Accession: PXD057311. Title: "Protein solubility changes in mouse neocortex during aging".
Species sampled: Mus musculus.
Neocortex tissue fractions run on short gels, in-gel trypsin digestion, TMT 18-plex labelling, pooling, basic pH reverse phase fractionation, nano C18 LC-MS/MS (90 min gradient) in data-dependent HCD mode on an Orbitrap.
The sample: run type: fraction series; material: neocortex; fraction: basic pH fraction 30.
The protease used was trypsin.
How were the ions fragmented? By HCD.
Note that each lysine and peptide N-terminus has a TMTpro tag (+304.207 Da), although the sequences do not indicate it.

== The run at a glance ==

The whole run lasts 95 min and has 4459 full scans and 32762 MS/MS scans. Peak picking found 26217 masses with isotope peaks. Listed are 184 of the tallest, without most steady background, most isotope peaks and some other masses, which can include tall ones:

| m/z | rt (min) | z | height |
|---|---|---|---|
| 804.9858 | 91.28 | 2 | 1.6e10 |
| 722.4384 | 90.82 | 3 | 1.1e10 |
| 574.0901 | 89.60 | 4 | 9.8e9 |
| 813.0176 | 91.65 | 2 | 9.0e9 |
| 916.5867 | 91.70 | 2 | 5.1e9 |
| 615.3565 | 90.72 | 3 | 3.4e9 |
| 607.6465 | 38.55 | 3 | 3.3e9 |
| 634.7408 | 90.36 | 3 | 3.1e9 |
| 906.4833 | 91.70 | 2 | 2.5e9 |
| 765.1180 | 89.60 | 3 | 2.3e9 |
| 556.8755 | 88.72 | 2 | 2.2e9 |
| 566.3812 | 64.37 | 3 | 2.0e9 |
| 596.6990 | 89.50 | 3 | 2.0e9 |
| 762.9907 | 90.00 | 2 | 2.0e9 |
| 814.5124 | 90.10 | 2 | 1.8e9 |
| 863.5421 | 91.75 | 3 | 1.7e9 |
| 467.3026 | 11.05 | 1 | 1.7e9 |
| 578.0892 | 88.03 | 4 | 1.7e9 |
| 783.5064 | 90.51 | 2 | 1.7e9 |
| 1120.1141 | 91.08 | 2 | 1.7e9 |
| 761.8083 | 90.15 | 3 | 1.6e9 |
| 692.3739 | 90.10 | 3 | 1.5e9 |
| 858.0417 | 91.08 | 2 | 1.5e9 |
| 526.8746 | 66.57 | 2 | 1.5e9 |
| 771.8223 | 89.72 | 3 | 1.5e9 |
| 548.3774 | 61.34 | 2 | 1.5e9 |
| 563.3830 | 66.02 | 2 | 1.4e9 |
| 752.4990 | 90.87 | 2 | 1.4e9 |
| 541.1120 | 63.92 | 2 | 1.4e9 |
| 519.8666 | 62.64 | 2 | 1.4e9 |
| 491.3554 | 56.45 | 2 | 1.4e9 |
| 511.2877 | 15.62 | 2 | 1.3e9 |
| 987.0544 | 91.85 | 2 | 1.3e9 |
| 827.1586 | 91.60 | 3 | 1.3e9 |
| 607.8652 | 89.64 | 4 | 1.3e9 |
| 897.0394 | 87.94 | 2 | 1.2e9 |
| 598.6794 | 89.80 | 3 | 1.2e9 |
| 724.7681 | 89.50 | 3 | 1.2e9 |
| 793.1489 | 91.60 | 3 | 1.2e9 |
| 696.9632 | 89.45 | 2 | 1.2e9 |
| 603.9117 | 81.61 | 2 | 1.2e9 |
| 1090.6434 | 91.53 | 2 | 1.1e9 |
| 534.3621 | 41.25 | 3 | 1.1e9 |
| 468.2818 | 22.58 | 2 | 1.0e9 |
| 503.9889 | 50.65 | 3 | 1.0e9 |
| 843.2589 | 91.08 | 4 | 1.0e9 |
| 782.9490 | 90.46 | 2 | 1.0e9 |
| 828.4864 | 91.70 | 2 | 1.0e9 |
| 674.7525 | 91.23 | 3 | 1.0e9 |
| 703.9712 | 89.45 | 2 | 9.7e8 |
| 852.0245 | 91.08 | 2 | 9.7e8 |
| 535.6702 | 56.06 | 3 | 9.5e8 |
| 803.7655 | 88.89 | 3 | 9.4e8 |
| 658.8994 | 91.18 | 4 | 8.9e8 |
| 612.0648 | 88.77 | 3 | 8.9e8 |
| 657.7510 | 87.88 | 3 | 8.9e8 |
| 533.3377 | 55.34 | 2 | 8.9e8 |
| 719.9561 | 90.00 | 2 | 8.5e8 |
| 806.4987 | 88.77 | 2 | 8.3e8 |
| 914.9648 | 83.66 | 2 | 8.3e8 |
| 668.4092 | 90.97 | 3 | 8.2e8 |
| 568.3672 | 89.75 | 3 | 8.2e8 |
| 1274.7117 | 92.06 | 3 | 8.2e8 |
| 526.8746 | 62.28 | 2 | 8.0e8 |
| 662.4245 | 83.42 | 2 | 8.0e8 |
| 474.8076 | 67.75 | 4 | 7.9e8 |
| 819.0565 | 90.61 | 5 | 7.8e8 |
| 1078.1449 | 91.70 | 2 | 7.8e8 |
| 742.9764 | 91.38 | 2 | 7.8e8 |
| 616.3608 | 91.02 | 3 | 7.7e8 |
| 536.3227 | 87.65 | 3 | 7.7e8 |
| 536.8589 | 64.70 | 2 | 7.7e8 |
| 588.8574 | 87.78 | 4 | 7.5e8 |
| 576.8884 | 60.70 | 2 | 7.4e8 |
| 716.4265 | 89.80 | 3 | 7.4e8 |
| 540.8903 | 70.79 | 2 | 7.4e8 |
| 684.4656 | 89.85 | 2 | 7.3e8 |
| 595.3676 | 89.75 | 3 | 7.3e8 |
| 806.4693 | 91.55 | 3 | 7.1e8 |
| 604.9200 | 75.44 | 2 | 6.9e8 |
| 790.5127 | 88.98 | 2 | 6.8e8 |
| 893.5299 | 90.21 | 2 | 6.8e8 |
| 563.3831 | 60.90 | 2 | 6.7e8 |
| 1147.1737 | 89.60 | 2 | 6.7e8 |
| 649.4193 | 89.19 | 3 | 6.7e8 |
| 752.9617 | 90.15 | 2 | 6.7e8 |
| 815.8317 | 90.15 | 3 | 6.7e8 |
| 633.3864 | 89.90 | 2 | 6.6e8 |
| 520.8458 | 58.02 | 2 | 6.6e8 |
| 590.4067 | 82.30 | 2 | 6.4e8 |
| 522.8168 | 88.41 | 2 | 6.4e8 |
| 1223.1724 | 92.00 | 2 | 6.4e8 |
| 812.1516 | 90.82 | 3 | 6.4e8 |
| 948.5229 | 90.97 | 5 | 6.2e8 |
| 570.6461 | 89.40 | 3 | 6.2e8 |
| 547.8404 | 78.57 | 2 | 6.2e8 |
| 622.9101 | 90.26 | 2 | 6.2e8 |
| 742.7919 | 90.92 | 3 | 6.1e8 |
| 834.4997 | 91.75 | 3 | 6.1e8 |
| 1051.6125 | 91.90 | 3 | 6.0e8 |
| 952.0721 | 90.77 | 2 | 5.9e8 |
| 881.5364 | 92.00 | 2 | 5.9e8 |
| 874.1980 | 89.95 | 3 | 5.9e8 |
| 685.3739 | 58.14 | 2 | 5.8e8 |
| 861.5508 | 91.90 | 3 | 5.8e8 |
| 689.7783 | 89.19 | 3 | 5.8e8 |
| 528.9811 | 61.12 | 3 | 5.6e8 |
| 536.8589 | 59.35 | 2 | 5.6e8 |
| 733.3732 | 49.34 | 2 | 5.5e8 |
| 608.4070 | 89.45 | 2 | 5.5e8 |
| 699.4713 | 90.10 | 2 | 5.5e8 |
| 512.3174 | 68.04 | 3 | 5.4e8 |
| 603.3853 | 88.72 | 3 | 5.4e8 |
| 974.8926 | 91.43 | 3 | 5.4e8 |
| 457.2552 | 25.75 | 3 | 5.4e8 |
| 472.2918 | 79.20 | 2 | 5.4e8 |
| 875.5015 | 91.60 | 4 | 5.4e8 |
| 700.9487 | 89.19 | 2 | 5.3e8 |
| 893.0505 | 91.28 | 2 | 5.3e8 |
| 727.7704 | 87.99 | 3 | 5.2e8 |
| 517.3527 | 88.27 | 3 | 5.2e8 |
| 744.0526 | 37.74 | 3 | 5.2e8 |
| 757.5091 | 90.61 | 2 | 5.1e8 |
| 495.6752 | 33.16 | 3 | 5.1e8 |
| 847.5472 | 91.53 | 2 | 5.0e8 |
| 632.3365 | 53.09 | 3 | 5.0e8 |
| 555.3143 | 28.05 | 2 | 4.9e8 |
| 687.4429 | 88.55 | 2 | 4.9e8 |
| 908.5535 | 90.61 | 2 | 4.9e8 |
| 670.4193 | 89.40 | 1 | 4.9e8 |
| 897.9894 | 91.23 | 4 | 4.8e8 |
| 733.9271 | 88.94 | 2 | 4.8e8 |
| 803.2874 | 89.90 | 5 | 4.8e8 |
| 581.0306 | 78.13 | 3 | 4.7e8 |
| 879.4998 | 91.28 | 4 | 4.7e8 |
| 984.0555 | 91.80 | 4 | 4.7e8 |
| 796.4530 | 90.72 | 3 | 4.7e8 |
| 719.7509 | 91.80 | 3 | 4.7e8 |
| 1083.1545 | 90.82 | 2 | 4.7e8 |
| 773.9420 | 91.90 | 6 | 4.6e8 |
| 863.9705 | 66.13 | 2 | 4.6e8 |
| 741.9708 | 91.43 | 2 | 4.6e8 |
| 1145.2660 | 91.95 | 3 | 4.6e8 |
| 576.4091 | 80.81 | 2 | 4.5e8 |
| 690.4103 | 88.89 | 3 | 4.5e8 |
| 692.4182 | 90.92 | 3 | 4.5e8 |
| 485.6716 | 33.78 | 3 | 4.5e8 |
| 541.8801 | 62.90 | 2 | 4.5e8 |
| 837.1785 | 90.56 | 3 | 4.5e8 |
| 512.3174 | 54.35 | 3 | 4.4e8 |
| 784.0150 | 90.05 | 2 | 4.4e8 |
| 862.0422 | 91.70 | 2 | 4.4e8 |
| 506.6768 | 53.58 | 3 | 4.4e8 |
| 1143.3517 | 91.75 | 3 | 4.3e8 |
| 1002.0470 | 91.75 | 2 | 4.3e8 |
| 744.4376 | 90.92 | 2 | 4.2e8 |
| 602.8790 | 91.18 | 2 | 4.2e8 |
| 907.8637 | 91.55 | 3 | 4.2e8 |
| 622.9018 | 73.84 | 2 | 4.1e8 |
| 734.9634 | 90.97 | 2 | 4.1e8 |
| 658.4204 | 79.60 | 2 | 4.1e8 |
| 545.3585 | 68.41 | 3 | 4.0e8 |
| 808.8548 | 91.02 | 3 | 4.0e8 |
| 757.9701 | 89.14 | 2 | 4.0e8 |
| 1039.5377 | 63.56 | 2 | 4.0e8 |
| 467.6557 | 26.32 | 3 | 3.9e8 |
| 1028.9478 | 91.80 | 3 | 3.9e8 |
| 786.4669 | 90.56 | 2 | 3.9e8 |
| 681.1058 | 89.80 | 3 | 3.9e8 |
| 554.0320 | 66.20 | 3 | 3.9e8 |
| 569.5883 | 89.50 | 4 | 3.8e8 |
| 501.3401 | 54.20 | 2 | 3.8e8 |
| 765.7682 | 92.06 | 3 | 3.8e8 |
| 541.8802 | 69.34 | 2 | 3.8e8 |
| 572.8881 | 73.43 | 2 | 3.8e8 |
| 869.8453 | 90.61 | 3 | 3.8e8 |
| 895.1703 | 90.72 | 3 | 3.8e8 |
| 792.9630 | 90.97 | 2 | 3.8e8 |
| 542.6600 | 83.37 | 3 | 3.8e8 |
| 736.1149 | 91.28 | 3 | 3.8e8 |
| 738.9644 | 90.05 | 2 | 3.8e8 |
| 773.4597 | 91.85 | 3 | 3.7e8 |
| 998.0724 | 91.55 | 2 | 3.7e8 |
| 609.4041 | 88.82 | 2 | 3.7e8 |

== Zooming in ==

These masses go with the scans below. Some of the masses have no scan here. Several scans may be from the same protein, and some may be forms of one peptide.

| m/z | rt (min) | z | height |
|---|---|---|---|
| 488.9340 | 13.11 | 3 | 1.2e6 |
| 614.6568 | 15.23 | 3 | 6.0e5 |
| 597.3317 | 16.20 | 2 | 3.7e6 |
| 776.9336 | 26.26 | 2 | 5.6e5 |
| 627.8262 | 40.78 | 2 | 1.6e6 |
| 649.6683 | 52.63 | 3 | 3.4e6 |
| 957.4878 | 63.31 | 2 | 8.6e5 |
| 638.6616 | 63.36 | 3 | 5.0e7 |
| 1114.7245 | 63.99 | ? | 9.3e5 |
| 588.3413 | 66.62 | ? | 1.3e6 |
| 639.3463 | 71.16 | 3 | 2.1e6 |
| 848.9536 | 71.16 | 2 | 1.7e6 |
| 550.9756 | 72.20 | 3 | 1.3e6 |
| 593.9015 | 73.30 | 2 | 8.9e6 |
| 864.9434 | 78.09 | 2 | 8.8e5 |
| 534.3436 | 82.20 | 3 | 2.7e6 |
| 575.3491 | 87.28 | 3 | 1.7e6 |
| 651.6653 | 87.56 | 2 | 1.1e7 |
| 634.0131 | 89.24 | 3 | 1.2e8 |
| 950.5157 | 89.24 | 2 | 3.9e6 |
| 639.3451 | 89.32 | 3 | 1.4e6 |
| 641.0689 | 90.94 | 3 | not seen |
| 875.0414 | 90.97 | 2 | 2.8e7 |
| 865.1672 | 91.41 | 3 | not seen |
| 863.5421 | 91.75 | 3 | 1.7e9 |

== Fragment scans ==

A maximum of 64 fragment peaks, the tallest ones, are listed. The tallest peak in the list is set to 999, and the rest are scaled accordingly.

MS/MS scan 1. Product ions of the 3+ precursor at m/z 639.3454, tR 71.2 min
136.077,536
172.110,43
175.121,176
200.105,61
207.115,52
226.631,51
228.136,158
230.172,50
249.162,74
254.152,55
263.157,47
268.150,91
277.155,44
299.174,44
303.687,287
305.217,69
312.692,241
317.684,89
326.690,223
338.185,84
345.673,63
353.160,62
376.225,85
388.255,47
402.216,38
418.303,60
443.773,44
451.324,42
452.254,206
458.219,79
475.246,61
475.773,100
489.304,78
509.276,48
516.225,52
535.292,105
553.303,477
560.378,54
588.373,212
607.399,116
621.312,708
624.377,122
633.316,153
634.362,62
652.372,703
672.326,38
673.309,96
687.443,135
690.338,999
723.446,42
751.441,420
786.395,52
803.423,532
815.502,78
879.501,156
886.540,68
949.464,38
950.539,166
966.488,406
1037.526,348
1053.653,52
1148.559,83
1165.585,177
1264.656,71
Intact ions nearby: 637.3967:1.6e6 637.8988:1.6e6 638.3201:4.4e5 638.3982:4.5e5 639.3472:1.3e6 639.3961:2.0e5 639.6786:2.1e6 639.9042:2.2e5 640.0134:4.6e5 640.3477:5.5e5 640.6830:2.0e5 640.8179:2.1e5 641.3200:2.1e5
Suggested sequence: M[Oxidation]TVVQAYIGGTHYR
Estimated probability: 99%
Alternative assignments: none found
Protein: Plasma membrane calcium-transporting ATPase 4 (Atp2b4, Q6Q477)
Peak assignments: {"136.077": "imm. Y", "172.110": "QA-CO internal", "175.121": "y1", "200.105": "QA internal", "228.136": "VQ internal", "249.162": "YI-CO internal", "277.155": "YI internal", "299.174": "VQA internal", "305.217": "tag ion", "338.185": "y2", "345.673": "y6 2+", "353.160": "GGTH internal", "402.216": "y7 2+", "452.254": "b1", "458.219": "y3-NH3", "475.246": "y3", "489.304": "b2-CH4SO", "535.292": "b2-H2O", "553.303": "b2", "588.373": "b3-CH4SO", "624.377": "a3", "633.316": "y5", "634.362": "b3-H2O", "652.372": "b3", "672.326": "y6-H2O", "673.309": "y6-NH3", "687.443": "b4-CH4SO", "690.338": "y6", "723.446": "a4", "751.441": "b4", "786.395": "y7-NH3", "803.423": "y7", "815.502": "b5-CH4SO", "879.501": "b5", "886.540": "b6-CH4SO", "949.464": "y8-NH3", "950.539": "b6", "966.488": "y8", "1037.526": "y9", "1148.559": "y10-NH3", "1165.585": "y10", "1264.656": "y11"}

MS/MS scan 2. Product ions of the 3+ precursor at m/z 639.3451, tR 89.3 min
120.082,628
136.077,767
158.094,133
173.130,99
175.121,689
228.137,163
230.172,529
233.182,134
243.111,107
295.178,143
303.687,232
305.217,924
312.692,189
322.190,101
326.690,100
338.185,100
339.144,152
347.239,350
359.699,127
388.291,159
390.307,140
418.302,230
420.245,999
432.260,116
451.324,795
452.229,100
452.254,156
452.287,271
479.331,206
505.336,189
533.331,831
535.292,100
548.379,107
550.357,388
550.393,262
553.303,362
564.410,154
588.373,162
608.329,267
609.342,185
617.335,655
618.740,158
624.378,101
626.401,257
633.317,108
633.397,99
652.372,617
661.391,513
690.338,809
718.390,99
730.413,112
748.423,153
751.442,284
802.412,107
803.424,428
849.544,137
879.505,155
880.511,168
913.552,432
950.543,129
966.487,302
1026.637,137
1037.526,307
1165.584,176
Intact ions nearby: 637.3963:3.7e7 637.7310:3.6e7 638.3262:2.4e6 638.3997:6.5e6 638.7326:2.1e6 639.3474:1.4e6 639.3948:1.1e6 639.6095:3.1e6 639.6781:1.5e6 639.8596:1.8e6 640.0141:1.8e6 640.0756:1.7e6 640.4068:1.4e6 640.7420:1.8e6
Same precursor as scan 1, but 18 min later. The peaks in common include that scan's y1, y2, y5, y6, y7, y8, y9 and y10.
Suggested sequence: M[Oxidation]TVVQAYIGGTHYR
Estimated probability: 99%
Alternative assignments: none found
Protein: Plasma membrane calcium-transporting ATPase 4 (Atp2b4, Q6Q477)
Peak assignments: {"136.077": "imm. Y", "158.094": "y1-NH3", "175.121": "y1", "228.137": "IGG internal", "305.217": "tag ion", "338.185": "y2", "452.254": "b1", "535.292": "b2-H2O", "553.303": "b2", "588.373": "b3-CH4SO", "624.378": "a3", "633.317": "y5", "652.372": "b3", "690.338": "y6", "751.442": "b4", "803.424": "y7", "879.505": "b5", "880.511": "b5 isotope", "950.543": "b6", "966.487": "y8", "1037.526": "y9", "1165.584": "y10"}

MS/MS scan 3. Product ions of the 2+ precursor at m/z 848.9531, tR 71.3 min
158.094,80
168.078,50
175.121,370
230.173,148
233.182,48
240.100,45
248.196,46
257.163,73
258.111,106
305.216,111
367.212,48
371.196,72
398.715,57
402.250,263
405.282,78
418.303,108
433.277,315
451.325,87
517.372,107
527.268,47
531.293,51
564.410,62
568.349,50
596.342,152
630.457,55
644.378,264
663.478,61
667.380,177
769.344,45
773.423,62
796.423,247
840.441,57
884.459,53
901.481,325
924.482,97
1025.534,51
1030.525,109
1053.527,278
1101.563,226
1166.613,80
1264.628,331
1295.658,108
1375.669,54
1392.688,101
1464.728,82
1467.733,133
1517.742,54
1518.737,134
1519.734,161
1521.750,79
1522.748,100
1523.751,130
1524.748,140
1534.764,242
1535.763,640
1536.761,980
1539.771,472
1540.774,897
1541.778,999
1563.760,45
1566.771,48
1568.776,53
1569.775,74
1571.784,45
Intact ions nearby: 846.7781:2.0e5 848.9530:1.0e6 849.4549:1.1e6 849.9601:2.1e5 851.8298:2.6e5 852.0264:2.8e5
Suggested sequence: QYAEQELEQVR
Estimated probability: 99%
Alternative assignments: none found
Protein: Stromal interaction molecule 2 (Stim2, P83093)
Peak assignments: {"158.094": "y1-NH3", "175.121": "y1", "257.163": "y2-NH3", "305.216": "tag ion", "371.196": "QEL internal", "402.250": "y3", "405.282": "a1", "433.277": "b1", "531.293": "y4", "568.349": "a2", "596.342": "b2", "644.378": "y5", "667.380": "b3", "773.423": "y6", "796.423": "b4", "840.441": "prec-NH3 2+", "884.459": "y7-NH3", "901.481": "y7", "924.482": "b5", "1025.534": "a6", "1030.525": "y8", "1053.527": "b6", "1101.563": "y9", "1166.613": "b7", "1264.628": "y10", "1295.658": "b8"}

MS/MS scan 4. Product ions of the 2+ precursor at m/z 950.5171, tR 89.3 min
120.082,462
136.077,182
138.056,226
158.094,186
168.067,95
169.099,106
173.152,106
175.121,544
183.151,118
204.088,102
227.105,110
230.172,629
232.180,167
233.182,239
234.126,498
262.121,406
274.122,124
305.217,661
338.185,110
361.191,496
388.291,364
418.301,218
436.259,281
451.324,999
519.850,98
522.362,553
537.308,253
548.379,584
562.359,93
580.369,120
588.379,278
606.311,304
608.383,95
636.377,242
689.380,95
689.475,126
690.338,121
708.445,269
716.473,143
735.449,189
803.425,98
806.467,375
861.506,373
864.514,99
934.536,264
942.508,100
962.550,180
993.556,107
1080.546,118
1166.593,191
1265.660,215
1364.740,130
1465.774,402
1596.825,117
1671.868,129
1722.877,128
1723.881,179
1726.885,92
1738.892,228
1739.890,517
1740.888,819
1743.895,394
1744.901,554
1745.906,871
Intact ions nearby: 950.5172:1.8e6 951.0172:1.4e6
Against scan 2, the neutral mass is about 15.99 Da lighter. The peaks in common include scan 2's y1, y2, y6 and y7. Moved by the same mass: that scan's b1 to 436.259, b2 to 537.308, b3 to 636.377, b4 to 735.449, b6 to 934.536.
Suggested sequence: MTVVQAYIGGTHYR
Estimated probability: 90%
Alternative assignments: none found
Protein: Plasma membrane calcium-transporting ATPase 4 (Atp2b4, Q6Q477)
Peak assignments: {"136.077": "imm. Y", "158.094": "y1-NH3", "175.121": "y1", "305.217": "tag ion", "338.185": "y2", "436.259": "b1", "537.308": "b2", "608.383": "a3", "636.377": "b3", "690.338": "y6", "735.449": "b4", "803.425": "y7", "934.536": "b6"}

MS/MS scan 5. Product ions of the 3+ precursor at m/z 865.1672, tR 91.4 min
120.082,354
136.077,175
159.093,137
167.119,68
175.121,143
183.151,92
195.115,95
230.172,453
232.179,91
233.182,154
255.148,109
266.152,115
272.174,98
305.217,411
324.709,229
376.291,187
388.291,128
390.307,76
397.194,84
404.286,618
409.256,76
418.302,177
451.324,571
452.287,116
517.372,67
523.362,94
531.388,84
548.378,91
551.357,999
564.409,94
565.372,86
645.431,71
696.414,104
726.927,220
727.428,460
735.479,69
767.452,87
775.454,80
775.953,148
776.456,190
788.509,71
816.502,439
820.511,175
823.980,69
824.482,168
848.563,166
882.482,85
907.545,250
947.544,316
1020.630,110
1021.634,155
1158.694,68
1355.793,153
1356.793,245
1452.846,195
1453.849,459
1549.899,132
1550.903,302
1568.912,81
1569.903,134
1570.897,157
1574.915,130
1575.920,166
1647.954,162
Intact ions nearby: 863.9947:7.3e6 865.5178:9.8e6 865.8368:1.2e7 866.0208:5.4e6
Suggested sequence: VFPPAMPPPPTHLSPALAPVPR
Estimated probability: 99%
Alternative assignments: none found
Protein: E3 ubiquitin-protein ligase TRIM9 (Trim9, Q8C7M3)
Peak assignments: {"120.082": "imm. F", "175.121": "y1", "255.148": "y2-NH3", "266.152": "PPA internal", "272.174": "y2", "305.217": "tag ion", "376.291": "a1", "397.194": "PPAM internal", "404.286": "b1", "523.362": "a2", "551.357": "b2", "726.927": "y14 2+", "775.454": "y15 2+", "775.953": "y15 2+ isotope", "776.456": "y15 2+ 2nd isotope", "788.509": "a5", "816.502": "b5", "820.511": "y8", "823.980": "y16 2+", "907.545": "y9", "947.544": "b6", "1020.630": "y10", "1355.793": "y13", "1356.793": "y13 isotope", "1452.846": "y14", "1549.899": "y15"}

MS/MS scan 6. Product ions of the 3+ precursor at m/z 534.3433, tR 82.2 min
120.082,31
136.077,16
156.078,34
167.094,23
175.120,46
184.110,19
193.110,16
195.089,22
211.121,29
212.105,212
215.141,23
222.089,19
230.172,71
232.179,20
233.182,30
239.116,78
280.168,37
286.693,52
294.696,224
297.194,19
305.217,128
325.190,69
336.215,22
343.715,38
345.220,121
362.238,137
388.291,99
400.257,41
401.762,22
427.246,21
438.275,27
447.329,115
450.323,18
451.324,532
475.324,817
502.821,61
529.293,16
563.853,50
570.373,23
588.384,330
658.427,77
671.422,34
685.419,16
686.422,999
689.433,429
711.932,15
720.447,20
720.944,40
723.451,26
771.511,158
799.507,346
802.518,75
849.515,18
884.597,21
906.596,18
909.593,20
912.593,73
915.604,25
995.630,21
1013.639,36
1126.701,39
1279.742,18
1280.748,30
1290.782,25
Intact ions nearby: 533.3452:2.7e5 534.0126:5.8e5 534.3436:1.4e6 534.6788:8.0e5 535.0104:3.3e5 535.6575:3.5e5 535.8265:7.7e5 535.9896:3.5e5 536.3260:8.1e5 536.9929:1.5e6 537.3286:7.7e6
Suggested sequence: GLPNLITHK
Estimated probability: 99%
Alternative assignments: none found
Protein: Zinc finger protein 800 (Znf800, Q0VEE6)
Peak assignments: {"184.110": "PN-CO internal", "211.121": "TH-CO internal", "212.105": "PN internal", "215.141": "IT internal", "239.116": "TH internal", "294.696": "y2 2+", "305.217": "tag ion", "325.190": "LPN internal", "336.215": "y3-H2O 2+", "345.220": "y3 2+", "362.238": "b1", "401.762": "y4 2+", "438.275": "LPNL internal", "447.329": "a2", "451.324": "y1", "475.324": "b2", "563.853": "y7 2+", "570.373": "y2-H2O", "588.384": "y2", "658.427": "a4", "671.422": "y3-H2O", "686.422": "b4", "689.433": "y3", "771.511": "a5", "799.507": "b5", "802.518": "y4", "884.597": "a6", "912.593": "b6", "915.604": "y5", "995.630": "b7-H2O", "1013.639": "b7", "1126.701": "y7"}

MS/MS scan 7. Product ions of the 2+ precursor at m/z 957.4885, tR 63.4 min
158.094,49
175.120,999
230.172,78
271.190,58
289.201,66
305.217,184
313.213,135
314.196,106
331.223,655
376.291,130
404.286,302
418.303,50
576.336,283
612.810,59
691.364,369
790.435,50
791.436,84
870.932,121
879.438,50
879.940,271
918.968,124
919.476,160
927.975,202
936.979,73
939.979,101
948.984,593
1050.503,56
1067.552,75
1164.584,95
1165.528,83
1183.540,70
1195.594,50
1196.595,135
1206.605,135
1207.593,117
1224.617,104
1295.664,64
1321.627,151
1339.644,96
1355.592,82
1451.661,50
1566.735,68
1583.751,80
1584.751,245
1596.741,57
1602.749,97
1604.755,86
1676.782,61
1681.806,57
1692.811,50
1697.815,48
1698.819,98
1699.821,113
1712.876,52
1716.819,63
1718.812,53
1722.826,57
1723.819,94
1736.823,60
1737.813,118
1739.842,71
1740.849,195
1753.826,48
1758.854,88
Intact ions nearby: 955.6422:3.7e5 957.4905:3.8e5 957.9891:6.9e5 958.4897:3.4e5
Suggested sequence: VGDDVEFEVSSDRR
Estimated probability: 99%
Alternative assignments: none found
Protein: Cold shock domain-containing protein E1 (Csde1, Q91W50)
Peak assignments: {"158.094": "y1-NH3", "175.120": "y1", "305.217": "tag ion", "313.213": "y2-H2O", "314.196": "y2-NH3", "331.223": "y2", "376.291": "a1", "404.286": "b1", "576.336": "b3", "691.364": "b4", "790.435": "b5", "919.476": "b6", "1195.594": "b8", "1583.751": "b12", "1722.826": "b13-NH3", "1723.819": "b13-NH3 isotope", "1739.842": "b13"}

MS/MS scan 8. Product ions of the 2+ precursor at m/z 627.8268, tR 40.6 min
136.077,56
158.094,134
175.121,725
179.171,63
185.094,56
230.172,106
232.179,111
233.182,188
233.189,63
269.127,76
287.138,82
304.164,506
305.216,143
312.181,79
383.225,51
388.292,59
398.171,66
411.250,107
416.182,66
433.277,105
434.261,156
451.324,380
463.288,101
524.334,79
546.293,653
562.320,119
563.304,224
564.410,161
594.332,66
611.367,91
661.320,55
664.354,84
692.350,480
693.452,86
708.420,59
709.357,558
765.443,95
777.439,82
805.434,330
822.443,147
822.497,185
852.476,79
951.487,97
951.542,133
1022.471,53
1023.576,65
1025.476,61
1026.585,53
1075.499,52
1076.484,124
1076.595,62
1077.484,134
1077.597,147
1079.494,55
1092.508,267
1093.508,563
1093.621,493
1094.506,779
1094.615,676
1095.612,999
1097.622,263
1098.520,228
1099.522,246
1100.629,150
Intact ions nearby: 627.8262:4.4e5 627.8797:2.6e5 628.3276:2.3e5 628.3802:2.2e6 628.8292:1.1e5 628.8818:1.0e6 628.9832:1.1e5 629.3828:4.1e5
Suggested sequence: SAMDIEER
Estimated probability: 99%
Alternative assignments: none found
Protein: Regulating synaptic membrane exocytosis protein 2 (Rims2, Q9EQZ7)
Peak assignments: {"158.094": "y1-NH3", "175.121": "y1", "287.138": "y2-NH3", "304.164": "y2", "305.216": "tag ion", "416.182": "y3-NH3", "463.288": "b2", "546.293": "y4", "594.332": "b3", "661.320": "y5", "709.357": "b4", "822.443": "b5", "951.487": "b6"}

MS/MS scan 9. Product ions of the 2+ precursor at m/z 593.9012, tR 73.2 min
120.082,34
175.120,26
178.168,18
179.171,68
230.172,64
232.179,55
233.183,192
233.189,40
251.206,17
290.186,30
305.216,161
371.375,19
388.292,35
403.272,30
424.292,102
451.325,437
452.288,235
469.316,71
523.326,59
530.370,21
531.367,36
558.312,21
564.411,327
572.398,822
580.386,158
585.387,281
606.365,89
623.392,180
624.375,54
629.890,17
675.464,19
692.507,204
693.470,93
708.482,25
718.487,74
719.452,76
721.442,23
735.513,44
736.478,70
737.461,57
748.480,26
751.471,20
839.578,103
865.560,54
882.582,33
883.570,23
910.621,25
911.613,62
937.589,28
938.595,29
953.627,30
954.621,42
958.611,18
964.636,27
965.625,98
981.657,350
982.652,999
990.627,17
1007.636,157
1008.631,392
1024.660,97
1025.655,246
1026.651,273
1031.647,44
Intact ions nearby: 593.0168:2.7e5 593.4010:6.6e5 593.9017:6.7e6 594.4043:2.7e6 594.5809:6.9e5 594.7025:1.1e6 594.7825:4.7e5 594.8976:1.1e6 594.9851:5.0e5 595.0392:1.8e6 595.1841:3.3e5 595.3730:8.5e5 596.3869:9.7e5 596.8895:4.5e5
Suggested sequence: unassigned

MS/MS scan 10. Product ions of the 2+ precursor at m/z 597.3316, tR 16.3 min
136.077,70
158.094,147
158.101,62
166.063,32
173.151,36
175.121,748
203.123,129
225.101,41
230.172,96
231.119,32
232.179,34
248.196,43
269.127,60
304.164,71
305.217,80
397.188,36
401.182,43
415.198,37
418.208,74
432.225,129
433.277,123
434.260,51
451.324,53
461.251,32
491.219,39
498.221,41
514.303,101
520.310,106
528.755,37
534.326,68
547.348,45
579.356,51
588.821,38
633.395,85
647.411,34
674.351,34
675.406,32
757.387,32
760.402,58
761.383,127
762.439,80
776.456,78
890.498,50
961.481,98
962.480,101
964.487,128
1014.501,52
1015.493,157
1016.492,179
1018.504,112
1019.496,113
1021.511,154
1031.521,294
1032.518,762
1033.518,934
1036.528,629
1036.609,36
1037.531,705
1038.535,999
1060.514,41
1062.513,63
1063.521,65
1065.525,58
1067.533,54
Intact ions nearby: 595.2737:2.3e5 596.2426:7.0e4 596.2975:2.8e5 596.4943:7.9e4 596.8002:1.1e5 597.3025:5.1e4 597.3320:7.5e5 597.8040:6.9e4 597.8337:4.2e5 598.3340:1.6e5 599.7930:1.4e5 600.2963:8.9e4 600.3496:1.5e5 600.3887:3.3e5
Suggested sequence: QSLEQER
Estimated probability: 85%
Alternative assignments: QTLENER (10%)
The evidence is split between these peptides.
Protein: Protein kinase C binding protein 1 (Zmynd8, Q80Y82)
Peak assignments, assuming the first: {"158.094": "y1-NH3", "175.121": "y1", "304.164": "y2", "305.217": "tag ion", "415.198": "y3-NH3", "432.225": "y3", "433.277": "b1", "520.310": "b2", "588.821": "prec-NH3 2+", "633.395": "b3", "674.351": "y5", "761.383": "y6", "762.439": "b4", "890.498": "b5"}

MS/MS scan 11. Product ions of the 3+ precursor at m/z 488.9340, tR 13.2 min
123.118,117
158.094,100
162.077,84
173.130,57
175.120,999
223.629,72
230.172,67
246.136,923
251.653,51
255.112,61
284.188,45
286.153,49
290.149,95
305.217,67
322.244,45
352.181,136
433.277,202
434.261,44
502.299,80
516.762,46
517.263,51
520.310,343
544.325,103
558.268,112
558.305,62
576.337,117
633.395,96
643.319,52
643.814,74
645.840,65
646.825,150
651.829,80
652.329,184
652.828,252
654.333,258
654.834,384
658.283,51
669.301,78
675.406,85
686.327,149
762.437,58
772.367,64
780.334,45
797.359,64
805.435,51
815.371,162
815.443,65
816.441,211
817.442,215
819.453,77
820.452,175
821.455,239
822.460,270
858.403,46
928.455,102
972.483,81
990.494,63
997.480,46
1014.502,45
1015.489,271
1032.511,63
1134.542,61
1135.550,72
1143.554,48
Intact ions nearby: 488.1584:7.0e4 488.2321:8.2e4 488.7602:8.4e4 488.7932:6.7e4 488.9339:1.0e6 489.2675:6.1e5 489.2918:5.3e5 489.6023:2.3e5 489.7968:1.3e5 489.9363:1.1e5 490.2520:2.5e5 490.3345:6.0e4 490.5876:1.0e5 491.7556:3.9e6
Compared with scan 10, the neutral mass is about 271.13 Da heavier. Recurring here: that scan's b1, b2, b3, b4 and y1. Moved by the same mass: that scan's y6 to 1032.511 (y8 here).
Suggested sequence: QSLEQERDR
Estimated probability: 99%
Alternative assignments: none found
Protein: Protein kinase C binding protein 1 (Zmynd8, Q80Y82)
Peak assignments: {"158.094": "y1-NH3", "175.120": "y1", "223.629": "y3 2+", "290.149": "y2", "305.217": "tag ion", "352.181": "y5 2+", "433.277": "b1", "502.299": "b2-H2O", "516.762": "y8 2+", "517.263": "y8 2+ isotope", "520.310": "b2", "558.268": "y4-NH3", "633.395": "b3", "645.840": "b8 2+", "686.327": "y5-NH3", "762.437": "b4", "815.371": "y6-NH3", "928.455": "y7-NH3", "1014.502": "y8-H2O", "1015.489": "y8-NH3", "1032.511": "y8"}

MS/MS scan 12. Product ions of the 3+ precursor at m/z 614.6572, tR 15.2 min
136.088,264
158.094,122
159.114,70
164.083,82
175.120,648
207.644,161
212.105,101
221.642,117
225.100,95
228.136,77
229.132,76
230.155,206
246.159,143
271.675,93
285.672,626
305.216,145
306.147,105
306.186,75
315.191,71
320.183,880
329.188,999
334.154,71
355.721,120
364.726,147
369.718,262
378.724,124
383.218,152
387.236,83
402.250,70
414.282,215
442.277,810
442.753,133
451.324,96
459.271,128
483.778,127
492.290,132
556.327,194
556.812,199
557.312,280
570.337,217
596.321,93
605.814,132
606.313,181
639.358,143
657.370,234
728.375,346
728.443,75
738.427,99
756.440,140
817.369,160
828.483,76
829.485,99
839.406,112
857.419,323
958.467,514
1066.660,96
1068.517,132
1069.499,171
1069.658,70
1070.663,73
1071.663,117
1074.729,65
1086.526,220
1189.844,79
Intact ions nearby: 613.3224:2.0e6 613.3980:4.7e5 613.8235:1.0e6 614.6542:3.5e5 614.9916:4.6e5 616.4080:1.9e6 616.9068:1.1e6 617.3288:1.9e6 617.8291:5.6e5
Suggested sequence: HQSVQTEDGPGGVAR
Estimated probability: 99%
Alternative assignments: none found
Protein: Microtubule-associated serine/threonine-protein kinase 1 (Mast1, Q9R1L5)
Peak assignments: {"158.094": "y1-NH3", "175.120": "y1", "212.105": "GPG internal", "221.642": "b1 2+", "228.136": "VQ internal", "229.132": "y2-NH3", "246.159": "y2", "285.672": "b2 2+", "305.216": "tag ion", "320.183": "b3-H2O 2+", "329.188": "b3 2+", "369.718": "b4-H2O 2+", "378.724": "b4 2+", "402.250": "y4", "414.282": "a1", "442.277": "b1", "442.753": "b5 2+", "459.271": "y5", "556.327": "y6", "570.337": "b2", "596.321": "y7-NH3", "606.313": "b8-H2O 2+", "639.358": "b3-H2O", "657.370": "b3", "728.375": "y8", "728.443": "a4", "738.427": "b4-H2O", "756.440": "b4", "839.406": "y9-H2O", "857.419": "y9", "958.467": "y10", "1068.517": "y11-H2O", "1069.499": "y11-NH3", "1086.526": "y11"}

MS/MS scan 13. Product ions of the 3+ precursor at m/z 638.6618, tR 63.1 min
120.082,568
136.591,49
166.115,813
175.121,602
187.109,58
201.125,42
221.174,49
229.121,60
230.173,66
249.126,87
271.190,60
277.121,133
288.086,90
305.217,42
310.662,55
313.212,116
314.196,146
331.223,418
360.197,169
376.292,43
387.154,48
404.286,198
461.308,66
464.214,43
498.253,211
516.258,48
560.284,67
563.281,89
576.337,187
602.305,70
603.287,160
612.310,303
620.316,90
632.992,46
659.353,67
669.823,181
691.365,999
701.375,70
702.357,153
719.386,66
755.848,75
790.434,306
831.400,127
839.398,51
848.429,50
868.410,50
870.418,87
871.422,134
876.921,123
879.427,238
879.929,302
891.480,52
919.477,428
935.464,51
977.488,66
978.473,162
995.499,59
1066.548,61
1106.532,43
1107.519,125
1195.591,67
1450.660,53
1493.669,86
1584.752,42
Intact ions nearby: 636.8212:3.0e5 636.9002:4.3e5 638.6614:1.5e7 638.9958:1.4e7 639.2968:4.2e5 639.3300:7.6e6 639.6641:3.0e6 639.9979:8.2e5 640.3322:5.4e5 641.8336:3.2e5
The same neutral mass as scan 7, in a different charge state and at about the same time. Shared peaks include scan 7's b1, b3, b4, b5, b6, b8, y1 and y2.
Suggested sequence: VGDDVEFEVSSDRR
Estimated probability: 99%
Alternative assignments: none found
Protein: Cold shock domain-containing protein E1 (Csde1, Q91W50)
Peak assignments: {"120.082": "imm. F", "166.115": "y2 2+", "175.121": "y1", "187.109": "VS internal", "201.125": "VE-CO internal", "229.121": "VE internal", "249.126": "EF-CO internal", "277.121": "EF internal", "288.086": "GDD internal", "305.217": "tag ion", "310.662": "y5 2+", "313.212": "y2-H2O", "314.196": "y2-NH3", "331.223": "y2", "360.197": "y6 2+", "376.292": "a1", "387.154": "GDDV internal", "404.286": "b1", "461.308": "b2", "498.253": "y8 2+", "516.258": "y4-NH3", "576.337": "b3", "602.305": "y5-H2O", "603.287": "y5-NH3", "612.310": "y10 2+", "620.316": "y5", "632.992": "prec-NH3 3+", "669.823": "y11 2+", "691.365": "b4", "701.375": "y6-H2O", "702.357": "y6-NH3", "719.386": "y6", "755.848": "y13 2+", "790.434": "b5", "831.400": "y7-NH3", "848.429": "y7", "891.480": "a6", "919.477": "b6", "977.488": "y8-H2O", "978.473": "y8-NH3", "995.499": "y8", "1066.548": "b7", "1106.532": "y9-H2O", "1107.519": "y9-NH3", "1195.591": "b8", "1493.669": "y13-NH3"}

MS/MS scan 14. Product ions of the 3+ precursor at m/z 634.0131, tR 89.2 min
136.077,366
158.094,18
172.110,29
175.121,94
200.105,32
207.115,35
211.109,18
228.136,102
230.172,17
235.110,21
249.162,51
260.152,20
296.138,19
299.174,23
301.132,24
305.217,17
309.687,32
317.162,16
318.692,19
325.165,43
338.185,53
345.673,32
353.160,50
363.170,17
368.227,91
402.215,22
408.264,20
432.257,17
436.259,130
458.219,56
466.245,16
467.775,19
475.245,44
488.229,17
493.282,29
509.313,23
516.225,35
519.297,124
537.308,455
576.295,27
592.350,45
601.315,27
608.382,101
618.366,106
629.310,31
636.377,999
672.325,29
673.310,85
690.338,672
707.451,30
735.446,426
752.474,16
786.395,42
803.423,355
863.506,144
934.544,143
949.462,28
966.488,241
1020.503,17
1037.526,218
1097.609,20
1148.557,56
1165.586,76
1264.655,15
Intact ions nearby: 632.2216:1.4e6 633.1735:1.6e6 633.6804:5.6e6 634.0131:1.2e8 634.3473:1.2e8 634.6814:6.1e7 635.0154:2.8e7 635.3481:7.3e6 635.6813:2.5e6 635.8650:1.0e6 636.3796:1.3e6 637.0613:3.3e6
Same neutral mass as scan 4, in a different charge state and at about the same time. The peaks in common include scan 4's b2, b3, b4, b6, y1, y2, y6 and y7.
Suggested sequence: MTVVQAYIGGTHYR
Estimated probability: 99%
Alternative assignments: none found
Protein: Plasma membrane calcium-transporting ATPase 4 (Atp2b4, Q6Q477)
Peak assignments: {"136.077": "imm. Y", "158.094": "y1-NH3", "172.110": "QA-CO internal", "175.121": "y1", "200.105": "QA internal", "207.115": "AY-CO internal", "228.136": "VQ internal", "235.110": "AY internal", "296.138": "GTH internal", "299.174": "VQA internal", "301.132": "HY internal", "305.217": "tag ion", "317.162": "y5 2+", "338.185": "y2", "345.673": "y6 2+", "353.160": "GGTH internal", "363.170": "QAY internal", "402.215": "y7 2+", "408.264": "a1", "436.259": "b1", "458.219": "y3-NH3", "475.245": "y3", "509.313": "a2", "519.297": "b2-H2O", "537.308": "b2", "576.295": "y4", "608.382": "a3", "618.366": "b3-H2O", "636.377": "b3", "672.325": "y6-H2O", "673.310": "y6-NH3", "690.338": "y6", "707.451": "a4", "735.446": "b4", "786.395": "y7-NH3", "803.423": "y7", "863.506": "b5", "934.544": "b6", "949.462": "y8-NH3", "966.488": "y8", "1020.503": "y9-NH3", "1037.526": "y9", "1097.609": "b7", "1148.557": "y10-NH3", "1165.586": "y10", "1264.655": "y11"}

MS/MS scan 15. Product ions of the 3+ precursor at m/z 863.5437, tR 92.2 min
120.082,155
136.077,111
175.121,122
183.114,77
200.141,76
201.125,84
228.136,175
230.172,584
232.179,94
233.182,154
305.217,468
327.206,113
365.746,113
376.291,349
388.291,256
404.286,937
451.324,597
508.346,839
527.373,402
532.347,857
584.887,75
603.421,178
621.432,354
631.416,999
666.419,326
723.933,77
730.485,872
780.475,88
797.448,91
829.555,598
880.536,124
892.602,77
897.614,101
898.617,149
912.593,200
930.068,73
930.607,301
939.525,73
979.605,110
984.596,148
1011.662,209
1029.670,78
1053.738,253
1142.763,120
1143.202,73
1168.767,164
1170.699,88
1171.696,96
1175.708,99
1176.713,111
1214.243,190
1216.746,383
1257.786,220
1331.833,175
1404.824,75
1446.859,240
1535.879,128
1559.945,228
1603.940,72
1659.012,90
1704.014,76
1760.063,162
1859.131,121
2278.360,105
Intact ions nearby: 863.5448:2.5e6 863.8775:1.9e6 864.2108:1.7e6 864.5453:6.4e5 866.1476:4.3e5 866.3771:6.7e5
Suggested sequence: VQVVVTVLDYDKIGK
Estimated probability: 65%
Alternative assignments: VQVVVTVLDYDKLGK (35%)
Mass alone cannot separate the I and L versions.
Protein: Synaptotagmin-1 (Syt1, P46096) (or a close relative)
Peak assignments, assuming the first: {"136.077": "imm. Y", "183.114": "VT-H2O internal", "200.141": "QV-CO internal", "201.125": "VT internal", "228.136": "QV internal", "305.217": "tag ion", "327.206": "QVV internal", "376.291": "a1", "404.286": "b1", "451.324": "y1", "508.346": "y2", "527.373": "y4 2+", "532.347": "b2", "584.887": "y5 2+", "603.421": "a3", "621.432": "y3", "631.416": "b3", "666.419": "y6 2+", "723.933": "y7 2+", "730.485": "b4", "780.475": "y8 2+", "829.555": "b5", "880.536": "y10 2+", "912.593": "b6-H2O", "930.068": "y11 2+", "930.607": "b6", "979.605": "y12 2+", "984.596": "b12 2+", "1011.662": "b7-H2O", "1029.670": "b7", "1053.738": "y4", "1142.763": "b8", "1168.767": "y5", "1257.786": "b9", "1331.833": "y6", "1446.859": "y7", "1535.879": "b11", "1559.945": "y8", "1659.012": "y9", "1760.063": "y10", "1859.131": "y11"}

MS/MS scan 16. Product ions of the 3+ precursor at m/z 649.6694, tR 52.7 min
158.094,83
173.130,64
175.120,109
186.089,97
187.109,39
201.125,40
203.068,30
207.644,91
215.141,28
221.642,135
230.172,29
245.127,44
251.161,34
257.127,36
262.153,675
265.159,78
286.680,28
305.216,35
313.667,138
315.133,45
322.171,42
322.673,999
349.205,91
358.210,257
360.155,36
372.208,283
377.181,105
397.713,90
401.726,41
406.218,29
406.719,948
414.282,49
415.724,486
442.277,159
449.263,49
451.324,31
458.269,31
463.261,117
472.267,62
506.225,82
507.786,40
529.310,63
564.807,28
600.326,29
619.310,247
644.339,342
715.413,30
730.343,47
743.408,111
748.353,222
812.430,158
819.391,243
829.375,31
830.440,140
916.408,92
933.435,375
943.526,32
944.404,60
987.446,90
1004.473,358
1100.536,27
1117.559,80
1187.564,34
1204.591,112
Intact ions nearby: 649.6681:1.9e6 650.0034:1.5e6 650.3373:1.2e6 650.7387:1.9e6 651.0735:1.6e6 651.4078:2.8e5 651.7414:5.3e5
Suggested sequence: HSDVSLANAELEDSR
Estimated probability: 99%
Alternative assignments: none found
Protein: Regulating synaptic membrane exocytosis protein 2 (Rims2, Q9EQZ7)
Peak assignments: {"158.094": "y1-NH3", "173.130": "SL-CO internal", "175.120": "y1", "186.089": "AN internal", "187.109": "VS internal", "201.125": "SL internal", "203.068": "SD internal", "221.642": "b1 2+", "245.127": "y2-NH3", "257.127": "ANA internal", "262.153": "y2", "265.159": "b2 2+", "305.216": "tag ion", "313.667": "b3-H2O 2+", "315.133": "NAE internal", "322.673": "b3 2+", "360.155": "y3-NH3", "372.208": "b4 2+", "377.181": "y3", "406.719": "b5-H2O 2+", "414.282": "a1", "415.724": "b5 2+", "442.277": "b1", "463.261": "b6-H2O 2+", "472.267": "b6 2+", "506.225": "y4", "507.786": "b7 2+", "529.310": "b2", "564.807": "b8 2+", "600.326": "b9 2+", "619.310": "y5", "644.339": "b3", "715.413": "a4", "730.343": "y6-H2O", "743.408": "b4", "748.353": "y6", "812.430": "b5-H2O", "819.391": "y7", "830.440": "b5", "916.408": "y8-NH3", "933.435": "y8", "943.526": "b6", "987.446": "y9-NH3", "1004.473": "y9", "1100.536": "y10-NH3", "1117.559": "y10", "1187.564": "y11-NH3", "1204.591": "y11"}

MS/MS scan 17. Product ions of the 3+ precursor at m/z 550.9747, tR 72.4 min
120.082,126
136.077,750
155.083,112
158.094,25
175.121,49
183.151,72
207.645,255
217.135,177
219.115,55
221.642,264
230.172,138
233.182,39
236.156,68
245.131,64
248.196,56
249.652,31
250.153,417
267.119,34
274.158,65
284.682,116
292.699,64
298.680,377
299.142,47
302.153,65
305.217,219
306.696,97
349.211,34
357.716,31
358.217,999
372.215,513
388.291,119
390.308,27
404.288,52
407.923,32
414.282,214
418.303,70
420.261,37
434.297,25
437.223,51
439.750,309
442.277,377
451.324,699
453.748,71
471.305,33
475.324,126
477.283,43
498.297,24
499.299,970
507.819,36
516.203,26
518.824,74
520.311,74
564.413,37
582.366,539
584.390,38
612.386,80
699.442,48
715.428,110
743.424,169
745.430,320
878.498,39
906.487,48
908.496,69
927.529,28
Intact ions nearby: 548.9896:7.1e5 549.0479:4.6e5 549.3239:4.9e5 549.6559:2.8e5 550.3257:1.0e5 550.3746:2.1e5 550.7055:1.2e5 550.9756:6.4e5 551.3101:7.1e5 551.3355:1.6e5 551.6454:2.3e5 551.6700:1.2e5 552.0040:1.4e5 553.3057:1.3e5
Suggested sequence: HGPFYYMK
Estimated probability: 99%
Alternative assignments: none found
Protein: Protein kinase C binding protein 1 (Zmynd8, Q80Y82)
Peak assignments: {"120.082": "imm. F", "136.077": "imm. Y", "155.083": "GP internal", "217.135": "PF-CO internal", "221.642": "b1 2+", "245.131": "PF internal", "250.153": "b2 2+", "298.680": "b3 2+", "302.153": "GPF internal", "305.217": "tag ion", "372.215": "b4 2+", "414.282": "a1", "434.297": "y1-NH3", "442.277": "b1", "451.324": "y1", "453.748": "b5 2+", "471.305": "a2", "499.299": "b2", "582.366": "y2", "715.428": "a4", "743.424": "b4", "745.430": "y3", "878.498": "a5", "906.487": "b5", "908.496": "y4"}

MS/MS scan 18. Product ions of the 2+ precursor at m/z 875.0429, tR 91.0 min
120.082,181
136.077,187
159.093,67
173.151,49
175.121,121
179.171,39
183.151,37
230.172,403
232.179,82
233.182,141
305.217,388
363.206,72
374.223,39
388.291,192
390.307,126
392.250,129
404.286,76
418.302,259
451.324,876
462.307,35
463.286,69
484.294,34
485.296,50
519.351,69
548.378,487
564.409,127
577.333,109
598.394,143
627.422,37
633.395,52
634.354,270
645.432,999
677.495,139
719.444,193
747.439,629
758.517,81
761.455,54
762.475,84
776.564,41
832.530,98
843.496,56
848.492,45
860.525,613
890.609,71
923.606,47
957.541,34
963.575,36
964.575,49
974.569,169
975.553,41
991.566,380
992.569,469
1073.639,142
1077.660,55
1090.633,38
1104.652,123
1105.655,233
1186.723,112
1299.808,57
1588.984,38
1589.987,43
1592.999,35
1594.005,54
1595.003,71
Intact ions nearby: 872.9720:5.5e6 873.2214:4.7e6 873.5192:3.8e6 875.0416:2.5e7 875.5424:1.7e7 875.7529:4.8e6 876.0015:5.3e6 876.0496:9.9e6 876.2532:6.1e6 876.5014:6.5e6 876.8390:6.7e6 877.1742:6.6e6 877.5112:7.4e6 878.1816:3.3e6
Suggested sequence: SANGLLMLPPK
Estimated probability: 99%
Alternative assignments: none found
Protein: Gephyrin (Gphn, Q8BUV3)
Peak assignments: {"305.217": "tag ion", "392.250": "b1", "451.324": "y1", "463.286": "b2", "548.378": "y2", "577.333": "b3", "627.422": "y3-H2O", "634.354": "b4", "645.432": "y3", "719.444": "a5", "747.439": "b5", "758.517": "y4", "832.530": "a6", "843.496": "b6-NH3", "860.525": "b6", "963.575": "a7", "991.566": "b7", "992.569": "b7 isotope", "1104.652": "b8"}

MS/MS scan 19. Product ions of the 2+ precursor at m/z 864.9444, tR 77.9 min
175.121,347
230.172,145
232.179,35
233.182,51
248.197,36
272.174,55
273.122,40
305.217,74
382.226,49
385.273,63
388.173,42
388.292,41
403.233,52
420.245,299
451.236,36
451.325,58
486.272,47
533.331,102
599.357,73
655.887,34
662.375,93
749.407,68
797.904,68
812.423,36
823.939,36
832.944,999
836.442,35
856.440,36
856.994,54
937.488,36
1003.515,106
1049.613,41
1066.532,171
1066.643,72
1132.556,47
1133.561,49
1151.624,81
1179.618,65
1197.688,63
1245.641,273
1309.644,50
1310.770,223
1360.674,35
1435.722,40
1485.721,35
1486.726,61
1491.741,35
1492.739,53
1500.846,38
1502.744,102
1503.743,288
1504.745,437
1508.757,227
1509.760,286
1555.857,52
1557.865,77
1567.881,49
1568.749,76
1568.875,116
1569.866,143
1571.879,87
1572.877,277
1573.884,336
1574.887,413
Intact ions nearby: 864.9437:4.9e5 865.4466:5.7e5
Suggested sequence: DIESSTEIM[Oxidation]LDR
Estimated probability: 99%
Alternative assignments: none found
Protein: Diacylglycerol kinase beta (Dgkb, Q6NS52)
Peak assignments: {"175.121": "y1", "273.122": "y2-NH3", "305.217": "tag ion", "403.233": "y3", "420.245": "b1", "486.272": "y4-CH4SO", "533.331": "b2", "599.357": "y5-CH4SO", "662.375": "b3", "749.407": "b4", "832.944": "prec-CH4SO 2+", "836.442": "b5", "937.488": "b6", "1003.515": "y9-CH4SO", "1066.532": "b7", "1132.556": "y10-CH4SO", "1133.561": "y10-CH4SO isotope", "1151.624": "a8", "1179.618": "b8", "1245.641": "y11-CH4SO", "1309.644": "y11"}

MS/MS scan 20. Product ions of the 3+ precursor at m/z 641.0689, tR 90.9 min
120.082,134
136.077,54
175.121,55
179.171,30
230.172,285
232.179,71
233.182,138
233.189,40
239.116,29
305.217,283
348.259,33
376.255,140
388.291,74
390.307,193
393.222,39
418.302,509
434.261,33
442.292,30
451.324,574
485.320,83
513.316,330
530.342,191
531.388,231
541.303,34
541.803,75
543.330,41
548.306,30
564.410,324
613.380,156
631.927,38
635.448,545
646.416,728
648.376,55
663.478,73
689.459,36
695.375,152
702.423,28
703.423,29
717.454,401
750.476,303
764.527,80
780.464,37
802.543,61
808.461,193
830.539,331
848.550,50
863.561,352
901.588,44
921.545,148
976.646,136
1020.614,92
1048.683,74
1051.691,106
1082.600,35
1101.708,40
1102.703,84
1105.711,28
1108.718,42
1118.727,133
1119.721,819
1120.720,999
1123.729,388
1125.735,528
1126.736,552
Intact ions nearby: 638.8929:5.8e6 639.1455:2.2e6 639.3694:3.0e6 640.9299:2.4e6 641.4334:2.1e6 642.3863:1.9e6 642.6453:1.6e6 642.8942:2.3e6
Suggested sequence: EGGFLLVHTVLK
Estimated probability: 99%
Alternative assignments: none found
Protein: Fatty acid synthase (Fasn, P19096)
Peak assignments: {"120.082": "imm. F", "305.217": "tag ion", "434.261": "b1", "442.292": "y5-H2O 2+", "451.324": "y1", "548.306": "b3", "564.410": "y2", "663.478": "y3", "695.375": "b4", "764.527": "y4", "780.464": "a5", "808.461": "b5", "901.588": "y5", "921.545": "b6", "1020.614": "b7"}

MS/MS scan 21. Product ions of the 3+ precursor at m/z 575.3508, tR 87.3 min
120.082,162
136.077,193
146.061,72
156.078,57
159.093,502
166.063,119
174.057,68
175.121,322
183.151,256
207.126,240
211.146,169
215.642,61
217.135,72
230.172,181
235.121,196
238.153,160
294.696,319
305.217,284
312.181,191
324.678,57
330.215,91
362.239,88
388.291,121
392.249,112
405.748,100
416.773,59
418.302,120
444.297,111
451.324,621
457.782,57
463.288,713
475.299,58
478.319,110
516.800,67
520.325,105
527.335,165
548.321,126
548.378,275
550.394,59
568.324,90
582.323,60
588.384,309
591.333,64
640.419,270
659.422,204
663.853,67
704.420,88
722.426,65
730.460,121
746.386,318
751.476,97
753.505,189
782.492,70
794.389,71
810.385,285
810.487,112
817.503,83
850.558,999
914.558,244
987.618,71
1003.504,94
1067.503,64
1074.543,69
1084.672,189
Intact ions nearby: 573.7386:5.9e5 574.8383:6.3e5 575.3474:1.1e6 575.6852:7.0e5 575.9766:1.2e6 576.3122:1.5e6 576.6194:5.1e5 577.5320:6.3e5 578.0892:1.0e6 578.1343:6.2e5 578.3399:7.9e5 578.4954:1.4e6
Suggested sequence: SAIPHPLIM[Oxidation]GVIR
Estimated probability: 99%
Alternative assignments: none found
Protein: COP9 signalosome complex subunit 2 (Cops2, P61202)
Peak assignments: {"175.121": "y1", "305.217": "tag ion", "392.249": "b1", "405.748": "b5 2+", "444.297": "y4", "457.782": "y8 2+", "463.288": "b2", "527.335": "y5-CH4SO", "548.378": "a3", "591.333": "y5", "640.419": "y6-CH4SO", "704.420": "y6", "753.505": "y7-CH4SO", "782.492": "a5", "810.487": "b5", "817.503": "y7", "850.558": "y8-CH4SO", "914.558": "y8", "987.618": "y9-CH4SO", "1084.672": "y10-CH4SO"}
Likely also present: GWM[Oxidation]DWAAHK [z=3] - y1 451.324, b2 548.321, y2 588.384, y3 659.422, y4 730.460, b4 810.385, b6 1067.503

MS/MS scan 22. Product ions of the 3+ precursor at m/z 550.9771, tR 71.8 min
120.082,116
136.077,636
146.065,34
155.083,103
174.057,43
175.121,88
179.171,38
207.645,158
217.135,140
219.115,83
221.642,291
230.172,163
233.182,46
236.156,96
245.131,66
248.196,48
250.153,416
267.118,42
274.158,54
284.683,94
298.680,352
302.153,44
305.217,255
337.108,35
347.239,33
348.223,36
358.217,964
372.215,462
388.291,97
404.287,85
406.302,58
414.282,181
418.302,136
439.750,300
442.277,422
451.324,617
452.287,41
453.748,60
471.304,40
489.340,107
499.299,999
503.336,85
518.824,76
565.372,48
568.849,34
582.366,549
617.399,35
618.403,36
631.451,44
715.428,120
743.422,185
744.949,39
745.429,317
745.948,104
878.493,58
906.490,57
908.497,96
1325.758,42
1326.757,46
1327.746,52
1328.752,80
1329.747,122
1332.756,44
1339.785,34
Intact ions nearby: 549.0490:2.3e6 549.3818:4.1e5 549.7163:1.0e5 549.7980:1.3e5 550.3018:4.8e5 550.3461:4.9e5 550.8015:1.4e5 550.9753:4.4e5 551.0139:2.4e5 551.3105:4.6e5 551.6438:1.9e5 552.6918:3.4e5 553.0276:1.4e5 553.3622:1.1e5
Same precursor as scan 17. Shared peaks include scan 17's b4, b4 2+, b5, b5 2+, y1, y2, y3 and y4.
Suggested sequence: HGPFYYMK
Estimated probability: 99%
Alternative assignments: none found
Protein: Protein kinase C binding protein 1 (Zmynd8, Q80Y82)
Peak assignments: {"120.082": "imm. F", "136.077": "imm. Y", "155.083": "GP internal", "217.135": "PF-CO internal", "221.642": "b1 2+", "245.131": "PF internal", "250.153": "b2 2+", "298.680": "b3 2+", "302.153": "GPF internal", "305.217": "tag ion", "372.215": "b4 2+", "414.282": "a1", "442.277": "b1", "451.324": "y1", "453.748": "b5 2+", "471.304": "a2", "499.299": "b2", "582.366": "y2", "715.428": "a4", "743.422": "b4", "745.429": "y3", "878.493": "a5", "906.490": "b5", "908.497": "y4"}

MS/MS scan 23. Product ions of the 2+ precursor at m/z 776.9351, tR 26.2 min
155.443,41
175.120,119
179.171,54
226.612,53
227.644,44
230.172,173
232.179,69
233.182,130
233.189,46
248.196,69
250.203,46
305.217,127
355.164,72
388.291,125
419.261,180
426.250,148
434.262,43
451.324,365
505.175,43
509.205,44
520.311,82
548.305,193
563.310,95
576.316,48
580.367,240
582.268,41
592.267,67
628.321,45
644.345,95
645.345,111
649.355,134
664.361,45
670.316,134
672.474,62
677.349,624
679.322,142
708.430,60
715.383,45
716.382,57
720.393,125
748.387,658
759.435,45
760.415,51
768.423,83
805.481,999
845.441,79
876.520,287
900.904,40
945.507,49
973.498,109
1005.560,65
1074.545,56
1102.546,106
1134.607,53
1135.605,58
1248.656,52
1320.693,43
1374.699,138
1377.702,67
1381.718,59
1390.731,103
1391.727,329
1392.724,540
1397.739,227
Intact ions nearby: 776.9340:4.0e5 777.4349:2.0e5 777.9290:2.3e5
Suggested sequence: NEEAPQEK
Estimated probability: 99%
Alternative assignments: none found
Protein: Regulating synaptic membrane exocytosis protein 2 (Rims2, Q9EQZ7)
Peak assignments: {"305.217": "tag ion", "355.164": "PQE internal", "419.261": "b1", "451.324": "y1", "520.311": "a2", "548.305": "b2", "580.367": "y2", "649.355": "a3", "677.349": "b3", "708.430": "y3", "720.393": "a4", "748.387": "b4", "768.423": "prec-NH3 2+", "805.481": "y4", "845.441": "b5", "876.520": "y5", "945.507": "a6", "973.498": "b6", "1005.560": "y6", "1074.545": "a7", "1102.546": "b7", "1134.607": "y7", "1135.605": "y7 isotope"}

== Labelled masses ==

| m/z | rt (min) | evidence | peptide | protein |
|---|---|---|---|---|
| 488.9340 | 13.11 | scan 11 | QSLEQERDR | Zmynd8 |
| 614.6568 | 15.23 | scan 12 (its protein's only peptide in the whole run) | HQSVQTEDGPGGVAR | Mast1 (rests on one peptide) |
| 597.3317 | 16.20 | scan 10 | QSLEQER | Zmynd8 |
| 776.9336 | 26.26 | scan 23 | NEEAPQEK | Rims2 |
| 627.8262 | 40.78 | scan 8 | SAMDIEER | Rims2 |
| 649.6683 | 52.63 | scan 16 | HSDVSLANAELEDSR | Rims2 |
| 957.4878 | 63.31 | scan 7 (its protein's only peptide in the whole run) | VGDDVEFEVSSDRR | Csde1 (rests on one peptide) |
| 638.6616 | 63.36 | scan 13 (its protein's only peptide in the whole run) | VGDDVEFEVSSDRR | Csde1 (rests on one peptide) |
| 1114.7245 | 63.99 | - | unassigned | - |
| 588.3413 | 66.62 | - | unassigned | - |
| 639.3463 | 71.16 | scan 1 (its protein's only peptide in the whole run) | M[Oxidation]TVVQAYIGGTHYR | Atp2b4 (rests on one peptide) |
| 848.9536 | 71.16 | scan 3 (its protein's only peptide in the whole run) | QYAEQELEQVR | Stim2 (rests on one peptide) |
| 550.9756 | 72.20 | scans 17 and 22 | HGPFYYMK | Zmynd8 |
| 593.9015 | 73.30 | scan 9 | unassigned | - |
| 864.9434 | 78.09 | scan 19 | DIESSTEIM[Oxidation]LDR | Dgkb |
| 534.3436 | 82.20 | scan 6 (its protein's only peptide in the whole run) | GLPNLITHK | Znf800 (rests on one peptide) |
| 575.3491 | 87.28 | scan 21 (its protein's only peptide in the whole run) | SAIPHPLIM[Oxidation]GVIR | Cops2 (rests on one peptide) |
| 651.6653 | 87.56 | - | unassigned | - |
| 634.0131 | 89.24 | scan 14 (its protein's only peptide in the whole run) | MTVVQAYIGGTHYR | Atp2b4 (rests on one peptide) |
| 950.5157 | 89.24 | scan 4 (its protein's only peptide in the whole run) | MTVVQAYIGGTHYR | Atp2b4 (rests on one peptide) |
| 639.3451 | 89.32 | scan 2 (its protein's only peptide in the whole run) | M[Oxidation]TVVQAYIGGTHYR | Atp2b4 (rests on one peptide) |
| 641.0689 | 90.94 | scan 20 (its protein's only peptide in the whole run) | EGGFLLVHTVLK | Fasn (rests on one peptide) |
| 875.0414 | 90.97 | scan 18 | SANGLLMLPPK | Gphn |
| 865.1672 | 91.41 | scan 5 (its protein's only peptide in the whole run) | VFPPAMPPPPTHLSPALAPVPR | Trim9 (rests on one peptide) |
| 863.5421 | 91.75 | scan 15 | VQVVVTVLDYDKIGK (I or L uncertain) | Syt1 (or a close relative) |

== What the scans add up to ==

- Scans 8, 16 and 23: 3 peptides of Regulating synaptic membrane exocytosis protein 2 (Rims2, Q9EQZ7). These scans cover residues 212-219, 408-422 and 1121-1128 of its 1530 residues.
- Scans 10, 11, 17 and 22: 3 peptides of Protein kinase C binding protein 1 (Zmynd8, Q80Y82). These scans cover residues 87-94 and 1030-1038 of its 1255 residues.